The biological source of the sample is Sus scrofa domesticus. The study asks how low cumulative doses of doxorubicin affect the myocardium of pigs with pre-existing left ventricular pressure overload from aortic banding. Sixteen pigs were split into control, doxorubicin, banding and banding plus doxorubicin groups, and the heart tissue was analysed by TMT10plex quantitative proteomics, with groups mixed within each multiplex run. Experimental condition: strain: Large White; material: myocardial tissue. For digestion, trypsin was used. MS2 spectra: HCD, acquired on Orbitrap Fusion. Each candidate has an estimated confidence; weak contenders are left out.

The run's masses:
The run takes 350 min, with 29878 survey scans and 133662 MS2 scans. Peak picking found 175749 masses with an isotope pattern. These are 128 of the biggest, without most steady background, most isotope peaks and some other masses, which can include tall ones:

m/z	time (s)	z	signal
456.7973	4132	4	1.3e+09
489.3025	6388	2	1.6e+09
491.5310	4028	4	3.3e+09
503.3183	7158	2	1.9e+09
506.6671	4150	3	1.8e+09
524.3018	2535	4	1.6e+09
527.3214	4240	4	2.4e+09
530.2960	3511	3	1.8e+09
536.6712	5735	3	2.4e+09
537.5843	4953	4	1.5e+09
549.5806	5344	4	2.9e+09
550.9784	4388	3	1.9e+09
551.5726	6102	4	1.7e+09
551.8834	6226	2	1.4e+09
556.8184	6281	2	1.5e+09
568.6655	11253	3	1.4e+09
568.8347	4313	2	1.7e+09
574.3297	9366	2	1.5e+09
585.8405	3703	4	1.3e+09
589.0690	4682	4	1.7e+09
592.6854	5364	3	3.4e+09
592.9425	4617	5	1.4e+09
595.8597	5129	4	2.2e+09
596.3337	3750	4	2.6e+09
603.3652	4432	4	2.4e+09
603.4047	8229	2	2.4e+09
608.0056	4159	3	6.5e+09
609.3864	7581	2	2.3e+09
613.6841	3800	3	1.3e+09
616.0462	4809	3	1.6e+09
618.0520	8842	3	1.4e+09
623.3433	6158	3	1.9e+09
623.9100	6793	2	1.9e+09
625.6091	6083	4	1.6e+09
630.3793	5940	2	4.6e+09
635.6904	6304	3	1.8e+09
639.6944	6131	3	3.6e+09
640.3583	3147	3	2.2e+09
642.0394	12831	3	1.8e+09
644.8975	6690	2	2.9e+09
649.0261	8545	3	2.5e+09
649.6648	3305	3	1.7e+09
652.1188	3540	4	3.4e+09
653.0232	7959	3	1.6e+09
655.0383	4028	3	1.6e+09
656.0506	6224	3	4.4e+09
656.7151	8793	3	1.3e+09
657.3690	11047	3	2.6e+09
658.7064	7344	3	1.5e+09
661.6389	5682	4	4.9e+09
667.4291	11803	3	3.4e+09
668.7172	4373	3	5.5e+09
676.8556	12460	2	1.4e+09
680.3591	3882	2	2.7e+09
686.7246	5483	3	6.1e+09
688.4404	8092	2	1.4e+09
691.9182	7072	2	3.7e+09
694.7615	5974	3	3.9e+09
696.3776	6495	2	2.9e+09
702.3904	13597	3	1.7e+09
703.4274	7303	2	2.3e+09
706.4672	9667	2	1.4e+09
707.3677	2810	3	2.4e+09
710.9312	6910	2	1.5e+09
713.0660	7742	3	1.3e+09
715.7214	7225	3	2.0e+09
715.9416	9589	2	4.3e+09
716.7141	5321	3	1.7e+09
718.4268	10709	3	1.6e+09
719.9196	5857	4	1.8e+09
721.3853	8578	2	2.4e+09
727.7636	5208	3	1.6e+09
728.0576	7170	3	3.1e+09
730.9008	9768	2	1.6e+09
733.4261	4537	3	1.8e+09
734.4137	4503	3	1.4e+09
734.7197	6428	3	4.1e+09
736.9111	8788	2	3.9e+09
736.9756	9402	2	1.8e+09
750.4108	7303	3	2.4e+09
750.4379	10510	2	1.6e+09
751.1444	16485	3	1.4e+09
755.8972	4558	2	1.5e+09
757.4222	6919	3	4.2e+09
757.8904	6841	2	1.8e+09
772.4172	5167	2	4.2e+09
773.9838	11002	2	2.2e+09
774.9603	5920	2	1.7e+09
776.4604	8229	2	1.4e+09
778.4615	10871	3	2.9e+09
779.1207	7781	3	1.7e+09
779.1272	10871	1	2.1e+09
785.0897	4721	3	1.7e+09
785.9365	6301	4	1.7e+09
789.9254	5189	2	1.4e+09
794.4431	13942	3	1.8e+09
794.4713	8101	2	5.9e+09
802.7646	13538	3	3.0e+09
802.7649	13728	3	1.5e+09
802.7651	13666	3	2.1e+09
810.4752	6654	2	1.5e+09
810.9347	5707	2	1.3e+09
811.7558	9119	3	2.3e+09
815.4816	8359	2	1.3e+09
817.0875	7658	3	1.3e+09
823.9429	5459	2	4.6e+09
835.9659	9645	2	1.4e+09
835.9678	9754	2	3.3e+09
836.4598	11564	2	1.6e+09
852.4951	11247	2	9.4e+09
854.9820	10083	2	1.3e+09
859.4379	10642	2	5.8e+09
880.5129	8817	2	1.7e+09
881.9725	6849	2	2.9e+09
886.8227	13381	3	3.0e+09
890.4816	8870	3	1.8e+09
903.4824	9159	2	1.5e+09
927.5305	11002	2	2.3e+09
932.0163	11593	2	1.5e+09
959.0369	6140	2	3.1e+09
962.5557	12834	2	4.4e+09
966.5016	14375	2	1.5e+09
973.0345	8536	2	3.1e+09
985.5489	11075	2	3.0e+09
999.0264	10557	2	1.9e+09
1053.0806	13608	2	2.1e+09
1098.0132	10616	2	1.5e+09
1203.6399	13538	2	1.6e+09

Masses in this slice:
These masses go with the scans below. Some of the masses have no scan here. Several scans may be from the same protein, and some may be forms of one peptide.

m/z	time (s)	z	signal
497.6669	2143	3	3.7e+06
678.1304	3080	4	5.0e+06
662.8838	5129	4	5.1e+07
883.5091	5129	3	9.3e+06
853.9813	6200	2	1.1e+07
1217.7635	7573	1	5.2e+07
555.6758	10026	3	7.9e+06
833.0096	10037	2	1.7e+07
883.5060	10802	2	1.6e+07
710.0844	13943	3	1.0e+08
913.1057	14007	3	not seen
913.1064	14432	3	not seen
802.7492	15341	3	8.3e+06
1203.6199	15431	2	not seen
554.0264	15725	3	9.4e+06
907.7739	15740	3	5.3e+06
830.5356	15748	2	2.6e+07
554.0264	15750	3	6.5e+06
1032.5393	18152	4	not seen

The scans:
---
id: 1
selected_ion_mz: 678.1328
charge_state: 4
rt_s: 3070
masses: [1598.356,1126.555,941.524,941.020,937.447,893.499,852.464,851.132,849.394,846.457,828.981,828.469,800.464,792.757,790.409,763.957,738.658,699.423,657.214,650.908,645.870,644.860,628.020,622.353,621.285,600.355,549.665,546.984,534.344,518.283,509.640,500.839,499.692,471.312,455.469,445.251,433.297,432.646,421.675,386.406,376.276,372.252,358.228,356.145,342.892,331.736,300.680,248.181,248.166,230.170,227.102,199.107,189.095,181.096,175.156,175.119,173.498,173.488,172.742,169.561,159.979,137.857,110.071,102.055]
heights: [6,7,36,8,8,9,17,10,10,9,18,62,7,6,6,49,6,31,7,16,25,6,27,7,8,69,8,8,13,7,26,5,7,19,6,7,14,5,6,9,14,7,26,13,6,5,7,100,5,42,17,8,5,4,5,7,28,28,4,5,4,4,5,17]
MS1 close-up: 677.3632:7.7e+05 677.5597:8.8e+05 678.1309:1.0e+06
Sequence: [+229.1629]-QLEVEPEEPEGEK[+229.1629]QK[+229.1629]PR 99%
Source protein: Lon protease homolog, mitochondrial (LONP1, A0A8D1J7Z7)
Matched peaks:
| m/z | ion |
|---|---|
| 102.055 | imm. E |
| 175.119 | y1 |
| 230.170 | intact tag |
| 356.145 | int. EPE |
| 358.228 | b1 |
| 372.252 | y5³⁺ |
| 471.312 | b2 |
| 509.640 | y9³⁺ |
| 600.355 | b3 |
| 628.020 | y12³⁺ |
| 650.908 | y7²⁺ |
| 699.423 | b4 |
| 763.957 | y9²⁺ |
| 828.469 | b5 |
| 941.524 | y12²⁺ |

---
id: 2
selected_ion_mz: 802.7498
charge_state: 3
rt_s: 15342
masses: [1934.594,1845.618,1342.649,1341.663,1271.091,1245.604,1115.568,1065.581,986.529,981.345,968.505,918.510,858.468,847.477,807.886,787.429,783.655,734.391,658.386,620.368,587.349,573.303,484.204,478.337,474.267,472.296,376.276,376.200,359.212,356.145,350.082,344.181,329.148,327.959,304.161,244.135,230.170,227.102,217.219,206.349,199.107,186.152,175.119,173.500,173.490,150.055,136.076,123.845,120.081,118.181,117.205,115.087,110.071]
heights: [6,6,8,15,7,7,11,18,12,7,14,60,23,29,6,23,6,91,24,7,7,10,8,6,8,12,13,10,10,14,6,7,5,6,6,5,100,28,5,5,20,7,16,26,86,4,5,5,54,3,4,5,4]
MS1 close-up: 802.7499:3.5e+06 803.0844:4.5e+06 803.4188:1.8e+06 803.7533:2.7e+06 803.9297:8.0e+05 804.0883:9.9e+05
Sequence: [+229.1629]-EIFDIAFPEEQAEALAVER 99%
Source protein: Lon protease homolog, mitochondrial (LONP1, A0A8D1J7Z7)
Matched peaks:
| m/z | ion |
|---|---|
| 120.081 | imm. F |
| 175.119 | y1 |
| 199.107 | int. PE-CO |
| 227.102 | int. PE |
| 230.170 | intact tag |
| 304.161 | y2 |
| 356.145 | int. PEE |
| 359.212 | b1 |
| 472.296 | b2 |
| 474.267 | y4 |
| 484.204 | int. PEEQ |
| 587.349 | y5 |
| 658.386 | y6 |
| 734.391 | b4 |
| 787.429 | y7 |
| 847.477 | b5 |
| 858.468 | y8 |
| 918.510 | b6 |
| 986.529 | y9 |
| 1065.581 | b7 |
| 1115.568 | y10 |
| 1341.663 | y12 |

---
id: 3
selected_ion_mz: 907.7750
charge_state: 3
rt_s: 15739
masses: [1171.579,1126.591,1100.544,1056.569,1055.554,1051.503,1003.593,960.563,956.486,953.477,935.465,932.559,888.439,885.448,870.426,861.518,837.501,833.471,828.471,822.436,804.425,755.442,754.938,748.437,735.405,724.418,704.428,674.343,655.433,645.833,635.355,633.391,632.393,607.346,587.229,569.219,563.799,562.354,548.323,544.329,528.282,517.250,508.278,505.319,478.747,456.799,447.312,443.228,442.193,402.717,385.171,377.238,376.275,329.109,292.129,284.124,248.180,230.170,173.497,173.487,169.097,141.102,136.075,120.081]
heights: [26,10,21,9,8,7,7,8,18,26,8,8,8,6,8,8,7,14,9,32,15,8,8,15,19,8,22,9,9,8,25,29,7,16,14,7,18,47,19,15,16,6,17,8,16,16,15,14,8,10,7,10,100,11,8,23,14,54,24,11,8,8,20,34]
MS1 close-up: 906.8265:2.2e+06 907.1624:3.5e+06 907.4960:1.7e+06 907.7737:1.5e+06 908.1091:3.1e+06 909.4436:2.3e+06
Sequence: [+229.1629]-FMVQSMFAPADTSDMEAAWK[+229.1629] 99%
Source protein: Vesicle-associated membrane protein-associated protein B (VAPB, A5GFS8)
Matched peaks:
| m/z | ion |
|---|---|
| 120.081 | imm. F |
| 141.102 | int. AP-CO |
| 169.097 | int. AP |
| 230.170 | intact tag |
| 284.124 | int. PAD |
| 376.275 | y1 |
| 377.238 | b1 |
| 385.171 | int. PADT |
| 508.278 | b2 |
| 562.354 | y2 |
| 587.229 | int. PADTSD |
| 607.346 | b3 |
| 633.391 | y3 |
| 704.428 | y4 |
| 735.405 | b4 |
| 804.425 | b5-H2O |
| 822.436 | b5 |
| 833.471 | y5 |
| 935.465 | b6-H2O |
| 953.477 | b6 |
| 1100.544 | b7 |
| 1171.579 | b8 |
Likely interfering peptide: [+229.1629]-SINPDEAVAYGAAVQAAILSGDK[+229.1629] (3+), giving b3 544.329, y3 548.323, y4 635.355, y5 748.437, y6 861.518, b6 885.448, y7 932.559, b7 956.486, y8 1003.593, b8 1055.554, b9 1126.591

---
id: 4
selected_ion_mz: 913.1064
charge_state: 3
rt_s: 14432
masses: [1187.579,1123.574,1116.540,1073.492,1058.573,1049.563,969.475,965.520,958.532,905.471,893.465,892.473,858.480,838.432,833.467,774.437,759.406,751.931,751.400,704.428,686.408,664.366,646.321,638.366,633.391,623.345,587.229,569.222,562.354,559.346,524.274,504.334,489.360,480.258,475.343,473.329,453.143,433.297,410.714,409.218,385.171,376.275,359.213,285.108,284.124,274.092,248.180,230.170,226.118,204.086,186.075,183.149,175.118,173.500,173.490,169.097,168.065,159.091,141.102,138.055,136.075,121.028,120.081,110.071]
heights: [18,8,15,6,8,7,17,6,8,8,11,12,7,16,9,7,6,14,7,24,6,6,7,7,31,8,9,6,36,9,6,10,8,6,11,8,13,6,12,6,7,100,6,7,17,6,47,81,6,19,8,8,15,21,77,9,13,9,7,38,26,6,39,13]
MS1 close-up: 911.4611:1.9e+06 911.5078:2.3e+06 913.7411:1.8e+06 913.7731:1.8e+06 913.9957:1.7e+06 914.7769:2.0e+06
Against scan 3, the neutral mass is about 15.99 Da heavier. Shared peaks include scan 3's y1, y2, y3, y4 and y5. Shifted by that mass: scan 3's b2 to 524.274, b3 to 623.345, b4 to 751.400, b5 to 838.432, b6 to 969.475.
Sequence: [+229.1629]-FM[+15.9949]VQSMFAPADTSDMEAAWK[+229.1629] 99%
Source protein: Vesicle-associated membrane protein-associated protein B (VAPB, A5GFS8)
Matched peaks:
| m/z | ion |
|---|---|
| 120.081 | imm. F |
| 159.091 | imm. W |
| 230.170 | intact tag |
| 284.124 | int. PAD |
| 376.275 | y1 |
| 385.171 | int. PADT |
| 524.274 | b2 |
| 559.346 | b3-CH4SO |
| 562.354 | y2 |
| 587.229 | int. PADTSD |
| 623.345 | b3 |
| 633.391 | y3 |
| 704.428 | y4 |
| 751.400 | b4 |
| 774.437 | b5-CH4SO |
| 833.467 | y5 |
| 838.432 | b5 |
| 905.471 | b6-CH4SO |
| 969.475 | b6 |
| 1116.540 | b7 |
| 1123.574 | b8-CH4SO |
| 1187.579 | b8 |

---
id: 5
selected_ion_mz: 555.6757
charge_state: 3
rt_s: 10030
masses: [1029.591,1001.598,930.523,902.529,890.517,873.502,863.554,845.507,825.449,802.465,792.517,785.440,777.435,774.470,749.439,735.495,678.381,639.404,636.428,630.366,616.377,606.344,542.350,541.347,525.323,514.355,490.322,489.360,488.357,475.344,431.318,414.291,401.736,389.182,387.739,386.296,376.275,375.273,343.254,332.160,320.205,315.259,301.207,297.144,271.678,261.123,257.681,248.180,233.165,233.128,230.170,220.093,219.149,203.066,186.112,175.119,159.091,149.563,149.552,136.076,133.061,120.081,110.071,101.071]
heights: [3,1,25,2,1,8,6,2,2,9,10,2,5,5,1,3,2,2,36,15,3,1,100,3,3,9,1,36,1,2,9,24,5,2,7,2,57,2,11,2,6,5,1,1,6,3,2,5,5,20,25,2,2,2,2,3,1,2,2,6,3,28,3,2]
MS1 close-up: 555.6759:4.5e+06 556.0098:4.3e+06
Sequence: [+229.1629]-LAQPYAGVFLK[+229.1629] 99%
Source protein: Lon protease homolog, mitochondrial (LONP1, A0A8D1J7Z7)
Matched peaks:
| m/z | ion |
|---|---|
| 101.071 | imm. Q |
| 120.081 | imm. F |
| 136.076 | imm. Y |
| 230.170 | intact tag |
| 233.128 | int. PY-CO |
| 261.123 | int. PY |
| 315.259 | a1 |
| 332.160 | int. PYA |
| 343.254 | b1 |
| 376.275 | y1 |
| 386.296 | a2 |
| 389.182 | int. QPY |
| 414.291 | b2 |
| 489.360 | y2 |
| 514.355 | a3 |
| 525.323 | b3-NH3 |
| 542.350 | b3 |
| 636.428 | y3 |
| 639.404 | b4 |
| 735.495 | y4 |
| 774.470 | a5 |
| 785.440 | b5-NH3 |
| 792.517 | y5 |
| 802.465 | b5 |
| 845.507 | a6 |
| 863.554 | y6 |
| 873.502 | b6 |
| 902.529 | a7 |
| 930.523 | b7 |
| 1001.598 | a8 |
| 1029.591 | b8 |

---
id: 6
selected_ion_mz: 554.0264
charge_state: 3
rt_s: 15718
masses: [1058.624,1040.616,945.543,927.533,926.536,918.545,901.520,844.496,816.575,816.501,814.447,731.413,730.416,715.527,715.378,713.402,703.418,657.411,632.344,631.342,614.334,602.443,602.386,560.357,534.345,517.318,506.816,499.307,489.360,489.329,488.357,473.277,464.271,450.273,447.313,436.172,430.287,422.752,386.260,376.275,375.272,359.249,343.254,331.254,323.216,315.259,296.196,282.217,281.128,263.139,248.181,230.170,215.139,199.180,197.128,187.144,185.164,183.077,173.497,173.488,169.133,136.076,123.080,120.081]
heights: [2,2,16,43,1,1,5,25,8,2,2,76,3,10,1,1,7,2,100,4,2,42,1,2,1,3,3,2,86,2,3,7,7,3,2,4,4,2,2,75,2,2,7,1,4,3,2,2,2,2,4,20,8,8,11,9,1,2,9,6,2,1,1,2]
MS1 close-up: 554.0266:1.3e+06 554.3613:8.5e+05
Sequence: [+229.1629]-LSSDVLTLLIK[+229.1629] 99%
Source protein: Lon protease homolog, mitochondrial (LONP1, A0A8D1J7Z7)
Matched peaks:
| m/z | ion |
|---|---|
| 187.144 | int. LT-CO |
| 197.128 | int. LT-H2O |
| 215.139 | int. LT |
| 230.170 | intact tag |
| 315.259 | a1 |
| 343.254 | b1 |
| 359.249 | y1-NH3 |
| 376.275 | y1 |
| 430.287 | b2 |
| 489.360 | y2 |
| 499.307 | b3-H2O |
| 517.318 | b3 |
| 602.443 | y3 |
| 614.334 | b4-H2O |
| 632.344 | b4 |
| 703.418 | a5 |
| 713.402 | b5-H2O |
| 715.527 | y4 |
| 731.413 | b5 |
| 816.501 | a6 |
| 816.575 | y5 |
| 844.496 | b6 |
| 927.533 | b7-H2O |
| 945.543 | b7 |
| 1040.616 | b8-H2O |
| 1058.624 | b8 |

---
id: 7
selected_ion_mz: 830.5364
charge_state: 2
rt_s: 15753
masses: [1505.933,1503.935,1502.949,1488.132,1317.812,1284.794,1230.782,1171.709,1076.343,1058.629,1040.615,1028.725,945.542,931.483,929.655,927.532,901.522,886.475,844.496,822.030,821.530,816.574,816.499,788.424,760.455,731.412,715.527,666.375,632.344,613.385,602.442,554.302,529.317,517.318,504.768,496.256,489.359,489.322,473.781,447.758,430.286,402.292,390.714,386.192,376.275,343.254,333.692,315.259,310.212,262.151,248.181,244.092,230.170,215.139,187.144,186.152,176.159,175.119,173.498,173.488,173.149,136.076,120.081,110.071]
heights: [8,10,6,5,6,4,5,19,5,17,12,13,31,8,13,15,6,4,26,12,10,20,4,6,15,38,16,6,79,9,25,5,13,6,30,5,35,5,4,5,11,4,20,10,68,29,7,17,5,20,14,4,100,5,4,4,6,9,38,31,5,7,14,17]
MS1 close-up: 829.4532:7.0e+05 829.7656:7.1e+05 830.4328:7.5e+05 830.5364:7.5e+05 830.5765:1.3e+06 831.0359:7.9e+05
Same neutral mass as scan 6, in a different charge state. Recurring here: scan 6's b6, b7, b8, y1, y2, y3, y4 and y5.
Sequence: [+229.1629]-LSSDVLTLLIK[+229.1629] 99%
Source protein: Lon protease homolog, mitochondrial (LONP1, A0A8D1J7Z7)
Matched peaks:
| m/z | ion |
|---|---|
| 187.144 | int. LT-CO |
| 215.139 | int. LT |
| 230.170 | intact tag |
| 315.259 | a1 |
| 343.254 | b1 |
| 376.275 | y1 |
| 402.292 | a2 |
| 430.286 | b2 |
| 489.322 | a3 |
| 489.359 | y2 |
| 517.318 | b3 |
| 602.442 | y3 |
| 632.344 | b4 |
| 715.527 | y4 |
| 731.412 | b5 |
| 816.499 | a6 |
| 816.574 | y5 |
| 821.530 | parent-H2O²⁺ |
| 822.030 | parent-H2O²⁺ 13C |
| 844.496 | b6 |
| 927.532 | b7-H2O |
| 929.655 | y6 |
| 945.542 | b7 |
| 1028.725 | y7 |
| 1040.615 | b8-H2O |
| 1058.629 | b8 |
| 1171.709 | b9 |
| 1230.782 | y9 |
| 1284.794 | b10 |
| 1317.812 | y10 |

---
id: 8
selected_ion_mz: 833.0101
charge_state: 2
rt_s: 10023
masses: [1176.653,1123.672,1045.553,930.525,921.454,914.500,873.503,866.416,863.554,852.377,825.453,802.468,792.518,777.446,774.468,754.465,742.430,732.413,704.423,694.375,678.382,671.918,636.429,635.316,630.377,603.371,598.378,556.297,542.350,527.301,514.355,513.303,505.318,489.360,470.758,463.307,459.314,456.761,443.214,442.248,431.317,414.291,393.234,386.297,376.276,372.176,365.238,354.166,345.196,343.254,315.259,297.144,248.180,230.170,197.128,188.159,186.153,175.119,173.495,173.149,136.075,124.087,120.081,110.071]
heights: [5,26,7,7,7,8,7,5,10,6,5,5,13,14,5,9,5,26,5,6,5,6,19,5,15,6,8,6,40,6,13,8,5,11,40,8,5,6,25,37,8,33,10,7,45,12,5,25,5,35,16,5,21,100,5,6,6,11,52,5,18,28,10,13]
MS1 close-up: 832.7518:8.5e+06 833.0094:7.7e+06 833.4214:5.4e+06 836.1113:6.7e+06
Same neutral mass as scan 5, in a different charge state and at about the same time. The peaks in common include that scan's b5, b6, b7, y1, y2, y3, y5 and y6.
Sequence: [+229.1629]-LAQPYAGVFLK[+229.1629] 99%
Source protein: Lon protease homolog, mitochondrial (LONP1, A0A8D1J7Z7)
Matched peaks:
| m/z | ion |
|---|---|
| 120.081 | imm. F |
| 136.075 | imm. Y |
| 230.170 | intact tag |
| 315.259 | a1 |
| 343.254 | b1 |
| 376.276 | y1 |
| 386.297 | a2 |
| 414.291 | b2 |
| 489.360 | y2 |
| 514.355 | a3 |
| 542.350 | b3 |
| 635.316 | int. PYAGVF |
| 636.429 | y3 |
| 774.468 | a5 |
| 792.518 | y5 |
| 802.468 | b5 |
| 863.554 | y6 |
| 873.503 | b6 |
| 930.525 | b7 |
| 1123.672 | y8 |
| 1176.653 | b9 |

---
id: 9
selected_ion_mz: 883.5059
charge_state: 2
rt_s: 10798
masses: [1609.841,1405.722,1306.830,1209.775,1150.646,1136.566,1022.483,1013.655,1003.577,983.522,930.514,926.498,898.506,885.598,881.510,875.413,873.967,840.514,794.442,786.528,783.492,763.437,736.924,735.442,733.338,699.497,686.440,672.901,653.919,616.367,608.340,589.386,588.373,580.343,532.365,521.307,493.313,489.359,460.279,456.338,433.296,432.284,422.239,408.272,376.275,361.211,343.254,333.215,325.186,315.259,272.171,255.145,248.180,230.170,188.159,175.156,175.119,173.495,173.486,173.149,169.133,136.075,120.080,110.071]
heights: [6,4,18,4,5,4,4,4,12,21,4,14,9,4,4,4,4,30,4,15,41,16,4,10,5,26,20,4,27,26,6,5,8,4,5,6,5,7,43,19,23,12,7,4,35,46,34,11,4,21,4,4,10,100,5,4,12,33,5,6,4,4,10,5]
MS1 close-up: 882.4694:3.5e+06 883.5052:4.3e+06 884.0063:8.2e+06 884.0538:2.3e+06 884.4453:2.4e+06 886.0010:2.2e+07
Sequence: [+229.1629]-ILC[+57.0215]FYGPPGVGK[+229.1629] 99%
Source protein: Lon protease homolog, mitochondrial (LONP1, A0A8D1J7Z7)
Matched peaks:
| m/z | ion |
|---|---|
| 120.080 | imm. F |
| 136.075 | imm. Y |
| 230.170 | intact tag |
| 315.259 | a1 |
| 343.254 | b1 |
| 376.275 | y1 |
| 433.296 | y2 |
| 456.338 | b2 |
| 532.365 | y3 |
| 588.373 | a3 |
| 589.386 | y4 |
| 616.367 | b3 |
| 686.440 | y5 |
| 735.442 | a4 |
| 763.437 | b4 |
| 783.492 | y6 |
| 840.514 | y7 |
| 898.506 | a5 |
| 926.498 | b5 |
| 983.522 | b6 |
| 1003.577 | y8 |
| 1150.646 | y9 |

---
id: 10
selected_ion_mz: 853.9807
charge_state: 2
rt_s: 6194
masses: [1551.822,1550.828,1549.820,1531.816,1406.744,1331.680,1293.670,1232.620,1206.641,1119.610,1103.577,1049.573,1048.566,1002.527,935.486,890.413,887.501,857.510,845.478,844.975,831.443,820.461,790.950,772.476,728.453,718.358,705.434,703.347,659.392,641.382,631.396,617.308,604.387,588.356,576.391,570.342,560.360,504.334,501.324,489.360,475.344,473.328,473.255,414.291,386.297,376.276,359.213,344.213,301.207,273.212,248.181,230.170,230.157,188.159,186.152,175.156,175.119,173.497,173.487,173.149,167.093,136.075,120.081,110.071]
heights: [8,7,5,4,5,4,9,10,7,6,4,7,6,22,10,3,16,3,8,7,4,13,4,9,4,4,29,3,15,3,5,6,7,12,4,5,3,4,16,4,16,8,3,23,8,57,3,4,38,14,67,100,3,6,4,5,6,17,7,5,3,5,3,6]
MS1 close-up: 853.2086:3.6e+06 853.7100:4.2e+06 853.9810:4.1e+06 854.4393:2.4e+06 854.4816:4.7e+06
Sequence: [+229.1629]-ALSSALDDTEVK[+229.1629] 99%
Source protein: Vesicle-associated membrane protein-associated protein B (VAPB, A5GFS8)
Matched peaks:
| m/z | ion |
|---|---|
| 230.170 | intact tag |
| 273.212 | a1 |
| 301.207 | b1 |
| 376.276 | y1 |
| 386.297 | a2 |
| 414.291 | b2 |
| 473.328 | a3 |
| 475.344 | y2 |
| 501.324 | b3 |
| 560.360 | a4 |
| 570.342 | b4-H2O |
| 588.356 | b4 |
| 604.387 | y3 |
| 631.396 | a5 |
| 641.382 | b5-H2O |
| 659.392 | b5 |
| 705.434 | y4 |
| 772.476 | b6 |
| 820.461 | y5 |
| 844.975 | parent-H2O²⁺ |
| 845.478 | parent-H2O²⁺ 13C |
| 887.501 | b7 |
| 935.486 | y6 |
| 1002.527 | b8 |
| 1048.566 | y7 |
| 1049.573 | y7 13C |
| 1103.577 | b9 |
| 1119.610 | y8 |
| 1206.641 | y9 |
| 1232.620 | b10 |
| 1293.670 | y10 |
| 1331.680 | b11 |
| 1406.744 | y11 |

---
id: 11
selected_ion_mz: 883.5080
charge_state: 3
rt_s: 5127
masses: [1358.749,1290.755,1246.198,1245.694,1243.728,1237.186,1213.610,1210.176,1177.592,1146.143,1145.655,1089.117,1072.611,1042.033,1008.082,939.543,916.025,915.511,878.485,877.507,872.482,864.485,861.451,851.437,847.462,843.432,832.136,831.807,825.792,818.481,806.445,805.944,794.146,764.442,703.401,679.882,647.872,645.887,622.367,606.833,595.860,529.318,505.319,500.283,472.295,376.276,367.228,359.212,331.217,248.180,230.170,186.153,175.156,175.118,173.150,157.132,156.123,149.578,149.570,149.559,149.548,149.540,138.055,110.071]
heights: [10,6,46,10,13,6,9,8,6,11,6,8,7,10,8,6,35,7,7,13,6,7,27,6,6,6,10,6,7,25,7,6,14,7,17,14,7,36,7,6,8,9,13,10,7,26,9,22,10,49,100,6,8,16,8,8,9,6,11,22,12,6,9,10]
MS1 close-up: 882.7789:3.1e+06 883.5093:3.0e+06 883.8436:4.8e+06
Sequence: [+229.1629]-ELGLEK[+229.1629]DDK[+229.1629]DAIEEK[+229.1629] 99%
Source protein: Lon protease homolog, mitochondrial (LONP1, A0A8D1J7Z7)
Matched peaks:
| m/z | ion |
|---|---|
| 230.170 | intact tag |
| 331.217 | a1 |
| 359.212 | b1 |
| 376.276 | y1 |
| 472.295 | b2 |
| 505.319 | y2 |
| 529.318 | b3 |
| 622.367 | b7²⁺ |
| 645.887 | y7²⁺ |
| 679.882 | b8²⁺ |
| 703.401 | y8²⁺ |
| 818.481 | y5 |
| 877.507 | parent-H2O³⁺ |
| 916.025 | b10²⁺ |
| 939.543 | y10²⁺ |
| 1008.082 | b12²⁺ |
| 1072.611 | b13²⁺ |
| 1089.117 | y13²⁺ |
| 1145.655 | y14²⁺ |
| 1243.728 | b7 |
| 1290.755 | y7 |
| 1358.749 | b8 |

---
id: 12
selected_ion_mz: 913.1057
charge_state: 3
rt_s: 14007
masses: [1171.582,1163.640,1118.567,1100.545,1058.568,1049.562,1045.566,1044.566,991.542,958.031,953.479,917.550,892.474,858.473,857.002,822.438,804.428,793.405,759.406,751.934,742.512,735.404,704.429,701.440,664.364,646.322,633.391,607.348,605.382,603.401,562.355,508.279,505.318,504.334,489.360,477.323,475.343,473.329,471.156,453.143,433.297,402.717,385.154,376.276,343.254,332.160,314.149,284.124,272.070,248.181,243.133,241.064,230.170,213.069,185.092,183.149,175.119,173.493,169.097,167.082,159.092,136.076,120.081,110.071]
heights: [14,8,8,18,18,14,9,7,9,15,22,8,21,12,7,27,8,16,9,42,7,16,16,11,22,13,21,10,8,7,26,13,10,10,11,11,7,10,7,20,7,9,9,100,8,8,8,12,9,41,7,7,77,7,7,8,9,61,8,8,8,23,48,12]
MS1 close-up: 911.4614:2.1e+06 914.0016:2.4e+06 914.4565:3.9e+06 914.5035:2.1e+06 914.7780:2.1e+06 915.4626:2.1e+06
The same precursor as scan 4, but 7 min earlier. A modification may sit on another residue here, which would move the fragments between the two sites. The peaks in common include that scan's y1, y2, y3 and y4.
Sequence: [+229.1629]-FMVQSMFAPADTSDM[+15.9949]EAAWK[+229.1629] 99%
Source protein: Vesicle-associated membrane protein-associated protein B (VAPB, A5GFS8)
Matched peaks:
| m/z | ion |
|---|---|
| 120.081 | imm. F |
| 159.092 | imm. W |
| 230.170 | intact tag |
| 284.124 | int. PAD |
| 376.276 | y1 |
| 508.279 | b2 |
| 562.355 | y2 |
| 607.348 | b3 |
| 633.391 | y3 |
| 704.429 | y4 |
| 735.404 | b4 |
| 804.428 | b5-H2O |
| 822.438 | b5 |
| 953.479 | b6 |
| 1100.545 | b7 |
| 1118.567 | y8-CH4SO |
| 1171.582 | b8 |

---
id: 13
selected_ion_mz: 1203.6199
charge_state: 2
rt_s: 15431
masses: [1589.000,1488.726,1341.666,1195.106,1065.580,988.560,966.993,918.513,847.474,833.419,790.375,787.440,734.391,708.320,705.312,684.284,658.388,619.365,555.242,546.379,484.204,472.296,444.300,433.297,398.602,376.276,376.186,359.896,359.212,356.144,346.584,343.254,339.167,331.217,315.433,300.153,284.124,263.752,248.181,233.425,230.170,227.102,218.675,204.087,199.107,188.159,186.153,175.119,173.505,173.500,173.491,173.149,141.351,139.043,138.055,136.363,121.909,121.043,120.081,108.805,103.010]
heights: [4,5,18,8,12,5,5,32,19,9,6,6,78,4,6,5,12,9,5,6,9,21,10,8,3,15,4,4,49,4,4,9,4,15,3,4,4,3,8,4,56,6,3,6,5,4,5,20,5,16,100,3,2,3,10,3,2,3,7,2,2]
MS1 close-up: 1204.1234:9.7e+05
The same neutral mass as scan 2, in a different charge state. Recurring here: that scan's b2, b4, b5, b6, b7, y1, y6 and y12.
Sequence: [+229.1629]-EIFDIAFPEEQAEALAVER 99%
Source protein: Lon protease homolog, mitochondrial (LONP1, A0A8D1J7Z7)
Matched peaks:
| m/z | ion |
|---|---|
| 120.081 | imm. F |
| 175.119 | y1 |
| 199.107 | int. PE-CO |
| 227.102 | int. PE |
| 230.170 | intact tag |
| 300.153 | int. DIA |
| 331.217 | a1 |
| 356.144 | int. PEE |
| 359.212 | b1 |
| 376.186 | int. IFD |
| 444.300 | a2 |
| 472.296 | b2 |
| 484.204 | int. PEEQ |
| 555.242 | int. PEEQA |
| 619.365 | b3 |
| 658.388 | y6 |
| 684.284 | int. PEEQAE |
| 734.391 | b4 |
| 847.474 | b5 |
| 918.513 | b6 |
| 1065.580 | b7 |
| 1195.106 | parent-NH3²⁺ |
| 1341.666 | y12 |
| 1488.726 | y13 |

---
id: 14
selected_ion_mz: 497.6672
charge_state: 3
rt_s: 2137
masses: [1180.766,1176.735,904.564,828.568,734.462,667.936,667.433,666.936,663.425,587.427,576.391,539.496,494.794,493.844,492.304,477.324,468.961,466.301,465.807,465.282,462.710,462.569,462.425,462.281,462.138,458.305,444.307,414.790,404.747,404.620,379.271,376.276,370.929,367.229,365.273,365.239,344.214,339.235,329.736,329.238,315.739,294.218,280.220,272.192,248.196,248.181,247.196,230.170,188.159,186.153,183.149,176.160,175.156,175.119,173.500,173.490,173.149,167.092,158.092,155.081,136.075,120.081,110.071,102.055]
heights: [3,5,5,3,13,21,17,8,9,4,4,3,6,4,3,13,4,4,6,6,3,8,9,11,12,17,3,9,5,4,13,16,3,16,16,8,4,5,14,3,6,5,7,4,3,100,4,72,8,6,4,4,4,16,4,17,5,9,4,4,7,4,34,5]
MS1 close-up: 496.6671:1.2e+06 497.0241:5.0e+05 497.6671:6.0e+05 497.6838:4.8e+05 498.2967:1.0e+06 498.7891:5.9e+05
Sequence: [+229.1629]-K[+229.1629]AVASVTK[+229.1629] 99%
Source protein: Succinate--CoA ligase [GDP-forming] subunit beta, mitochondrial (SUCLG2, P53590)
Matched peaks:
| m/z | ion |
|---|---|
| 230.170 | intact tag |
| 294.218 | b1²⁺ |
| 329.736 | b2²⁺ |
| 376.276 | y1 |
| 379.271 | b3²⁺ |
| 414.790 | b4²⁺ |
| 458.305 | b5²⁺ |
| 477.324 | y2 |
| 576.391 | y3 |
| 587.427 | b1 |
| 663.425 | y4 |
| 734.462 | y5 |
| 828.568 | b4 |
| 904.564 | y7 |

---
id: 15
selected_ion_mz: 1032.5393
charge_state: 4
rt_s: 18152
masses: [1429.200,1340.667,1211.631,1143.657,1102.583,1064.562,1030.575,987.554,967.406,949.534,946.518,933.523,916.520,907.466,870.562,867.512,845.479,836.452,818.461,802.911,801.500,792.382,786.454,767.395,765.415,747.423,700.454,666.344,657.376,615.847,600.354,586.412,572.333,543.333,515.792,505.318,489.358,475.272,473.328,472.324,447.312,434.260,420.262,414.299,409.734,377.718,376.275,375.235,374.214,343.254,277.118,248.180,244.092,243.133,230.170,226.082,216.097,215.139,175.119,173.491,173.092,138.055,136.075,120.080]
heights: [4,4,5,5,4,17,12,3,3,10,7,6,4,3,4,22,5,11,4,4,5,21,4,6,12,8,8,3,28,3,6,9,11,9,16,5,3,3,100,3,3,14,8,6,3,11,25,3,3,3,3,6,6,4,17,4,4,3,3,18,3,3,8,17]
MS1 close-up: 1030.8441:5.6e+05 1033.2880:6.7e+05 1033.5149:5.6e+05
Sequence: [+229.1629]-VVDNPIYLSDMGAALTGAESHELQDVLEETNIPK[+229.1629] 90%
Source protein: Lon protease homolog, mitochondrial (LONP1, A0A8D1J7Z7)
Matched peaks:
| m/z | ion |
|---|---|
| 136.075 | imm. Y |
| 230.170 | intact tag |
| 376.275 | y1 |
| 473.328 | y2 |
| 543.333 | b3 |
| 586.412 | y3 |
| 657.376 | b4 |
| 700.454 | y4 |
| 801.500 | y5 |
| 867.512 | b6 |
| 1030.575 | b7 |
| 1143.657 | b8 |

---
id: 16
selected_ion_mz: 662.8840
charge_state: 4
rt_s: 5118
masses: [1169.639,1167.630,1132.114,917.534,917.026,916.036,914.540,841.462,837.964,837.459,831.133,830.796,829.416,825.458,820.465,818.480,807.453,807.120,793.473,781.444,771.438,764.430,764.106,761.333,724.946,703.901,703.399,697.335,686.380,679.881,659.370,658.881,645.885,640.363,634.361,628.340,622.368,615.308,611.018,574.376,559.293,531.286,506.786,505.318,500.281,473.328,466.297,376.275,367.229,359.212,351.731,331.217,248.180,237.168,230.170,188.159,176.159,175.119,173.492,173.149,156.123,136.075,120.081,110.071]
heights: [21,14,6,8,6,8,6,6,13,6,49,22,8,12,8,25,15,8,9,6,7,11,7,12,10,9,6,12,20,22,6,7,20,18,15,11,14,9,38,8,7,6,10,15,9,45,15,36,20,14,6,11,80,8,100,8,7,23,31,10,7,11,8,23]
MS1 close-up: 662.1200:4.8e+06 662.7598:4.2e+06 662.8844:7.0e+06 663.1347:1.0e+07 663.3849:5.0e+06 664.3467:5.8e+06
Same neutral mass as scan 11, in a different charge state and at about the same time. Recurring here: that scan's b1, b7²⁺, b8²⁺, y1, y2, y5, y7²⁺ and y8²⁺.
Sequence: [+229.1629]-ELGLEK[+229.1629]DDK[+229.1629]DAIEEK[+229.1629] 99%
Source protein: Lon protease homolog, mitochondrial (LONP1, A0A8D1J7Z7)
Matched peaks:
| m/z | ion |
|---|---|
| 230.170 | intact tag |
| 331.217 | a1 |
| 359.212 | b1 |
| 376.275 | y1 |
| 505.318 | y2 |
| 611.018 | b10³⁺ |
| 622.368 | b7²⁺ |
| 634.361 | y3 |
| 645.885 | y7²⁺ |
| 679.881 | b8²⁺ |
| 703.399 | y8²⁺ |
| 703.901 | y8²⁺ 13C |
| 764.106 | y14³⁺ |
| 771.438 | b5 |
| 818.480 | y5 |

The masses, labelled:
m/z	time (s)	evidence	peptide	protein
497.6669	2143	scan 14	[+229.1629]-K[+229.1629]AVASVTK[+229.1629]	SUCLG2
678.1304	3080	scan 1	[+229.1629]-QLEVEPEEPEGEK[+229.1629]QK[+229.1629]PR	LONP1
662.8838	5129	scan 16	[+229.1629]-ELGLEK[+229.1629]DDK[+229.1629]DAIEEK[+229.1629]	LONP1
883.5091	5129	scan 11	[+229.1629]-ELGLEK[+229.1629]DDK[+229.1629]DAIEEK[+229.1629]	LONP1
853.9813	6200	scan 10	[+229.1629]-ALSSALDDTEVK[+229.1629]	VAPB
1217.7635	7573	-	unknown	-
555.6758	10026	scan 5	[+229.1629]-LAQPYAGVFLK[+229.1629]	LONP1
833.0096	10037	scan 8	[+229.1629]-LAQPYAGVFLK[+229.1629]	LONP1
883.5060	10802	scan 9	[+229.1629]-ILC[+57.0215]FYGPPGVGK[+229.1629]	LONP1
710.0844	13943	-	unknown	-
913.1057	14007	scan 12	[+229.1629]-FMVQSMFAPADTSDM[+15.9949]EAAWK[+229.1629]	VAPB
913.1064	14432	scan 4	[+229.1629]-FM[+15.9949]VQSMFAPADTSDMEAAWK[+229.1629]	VAPB
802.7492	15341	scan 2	[+229.1629]-EIFDIAFPEEQAEALAVER	LONP1
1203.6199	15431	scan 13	[+229.1629]-EIFDIAFPEEQAEALAVER	LONP1
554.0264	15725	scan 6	[+229.1629]-LSSDVLTLLIK[+229.1629]	LONP1
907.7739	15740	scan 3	[+229.1629]-FMVQSMFAPADTSDMEAAWK[+229.1629]	VAPB
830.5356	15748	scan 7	[+229.1629]-LSSDVLTLLIK[+229.1629]	LONP1
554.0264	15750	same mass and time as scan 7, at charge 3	[+229.1629]-LSSDVLTLLIK[+229.1629]	LONP1
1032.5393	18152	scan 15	[+229.1629]-VVDNPIYLSDMGAALTGAESHELQDVLEETNIPK[+229.1629]	LONP1

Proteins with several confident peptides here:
- Scans 1, 2, 5, 6, 7, 8, 9, 11, 13, 15 and 16: 7 peptides of Lon protease homolog, mitochondrial (LONP1, A0A8D1J7Z7). These scans cover residues 160-170, 220-236, 324-357, 406-420, 518-529, 691-701 and 969-987 of its 987 residues.
- Scans 3, 4, 10 and 12: 2 peptides of Vesicle-associated membrane protein-associated protein B (VAPB, A5GFS8). These scans cover residues 88-107 and 156-167 of its 243 residues.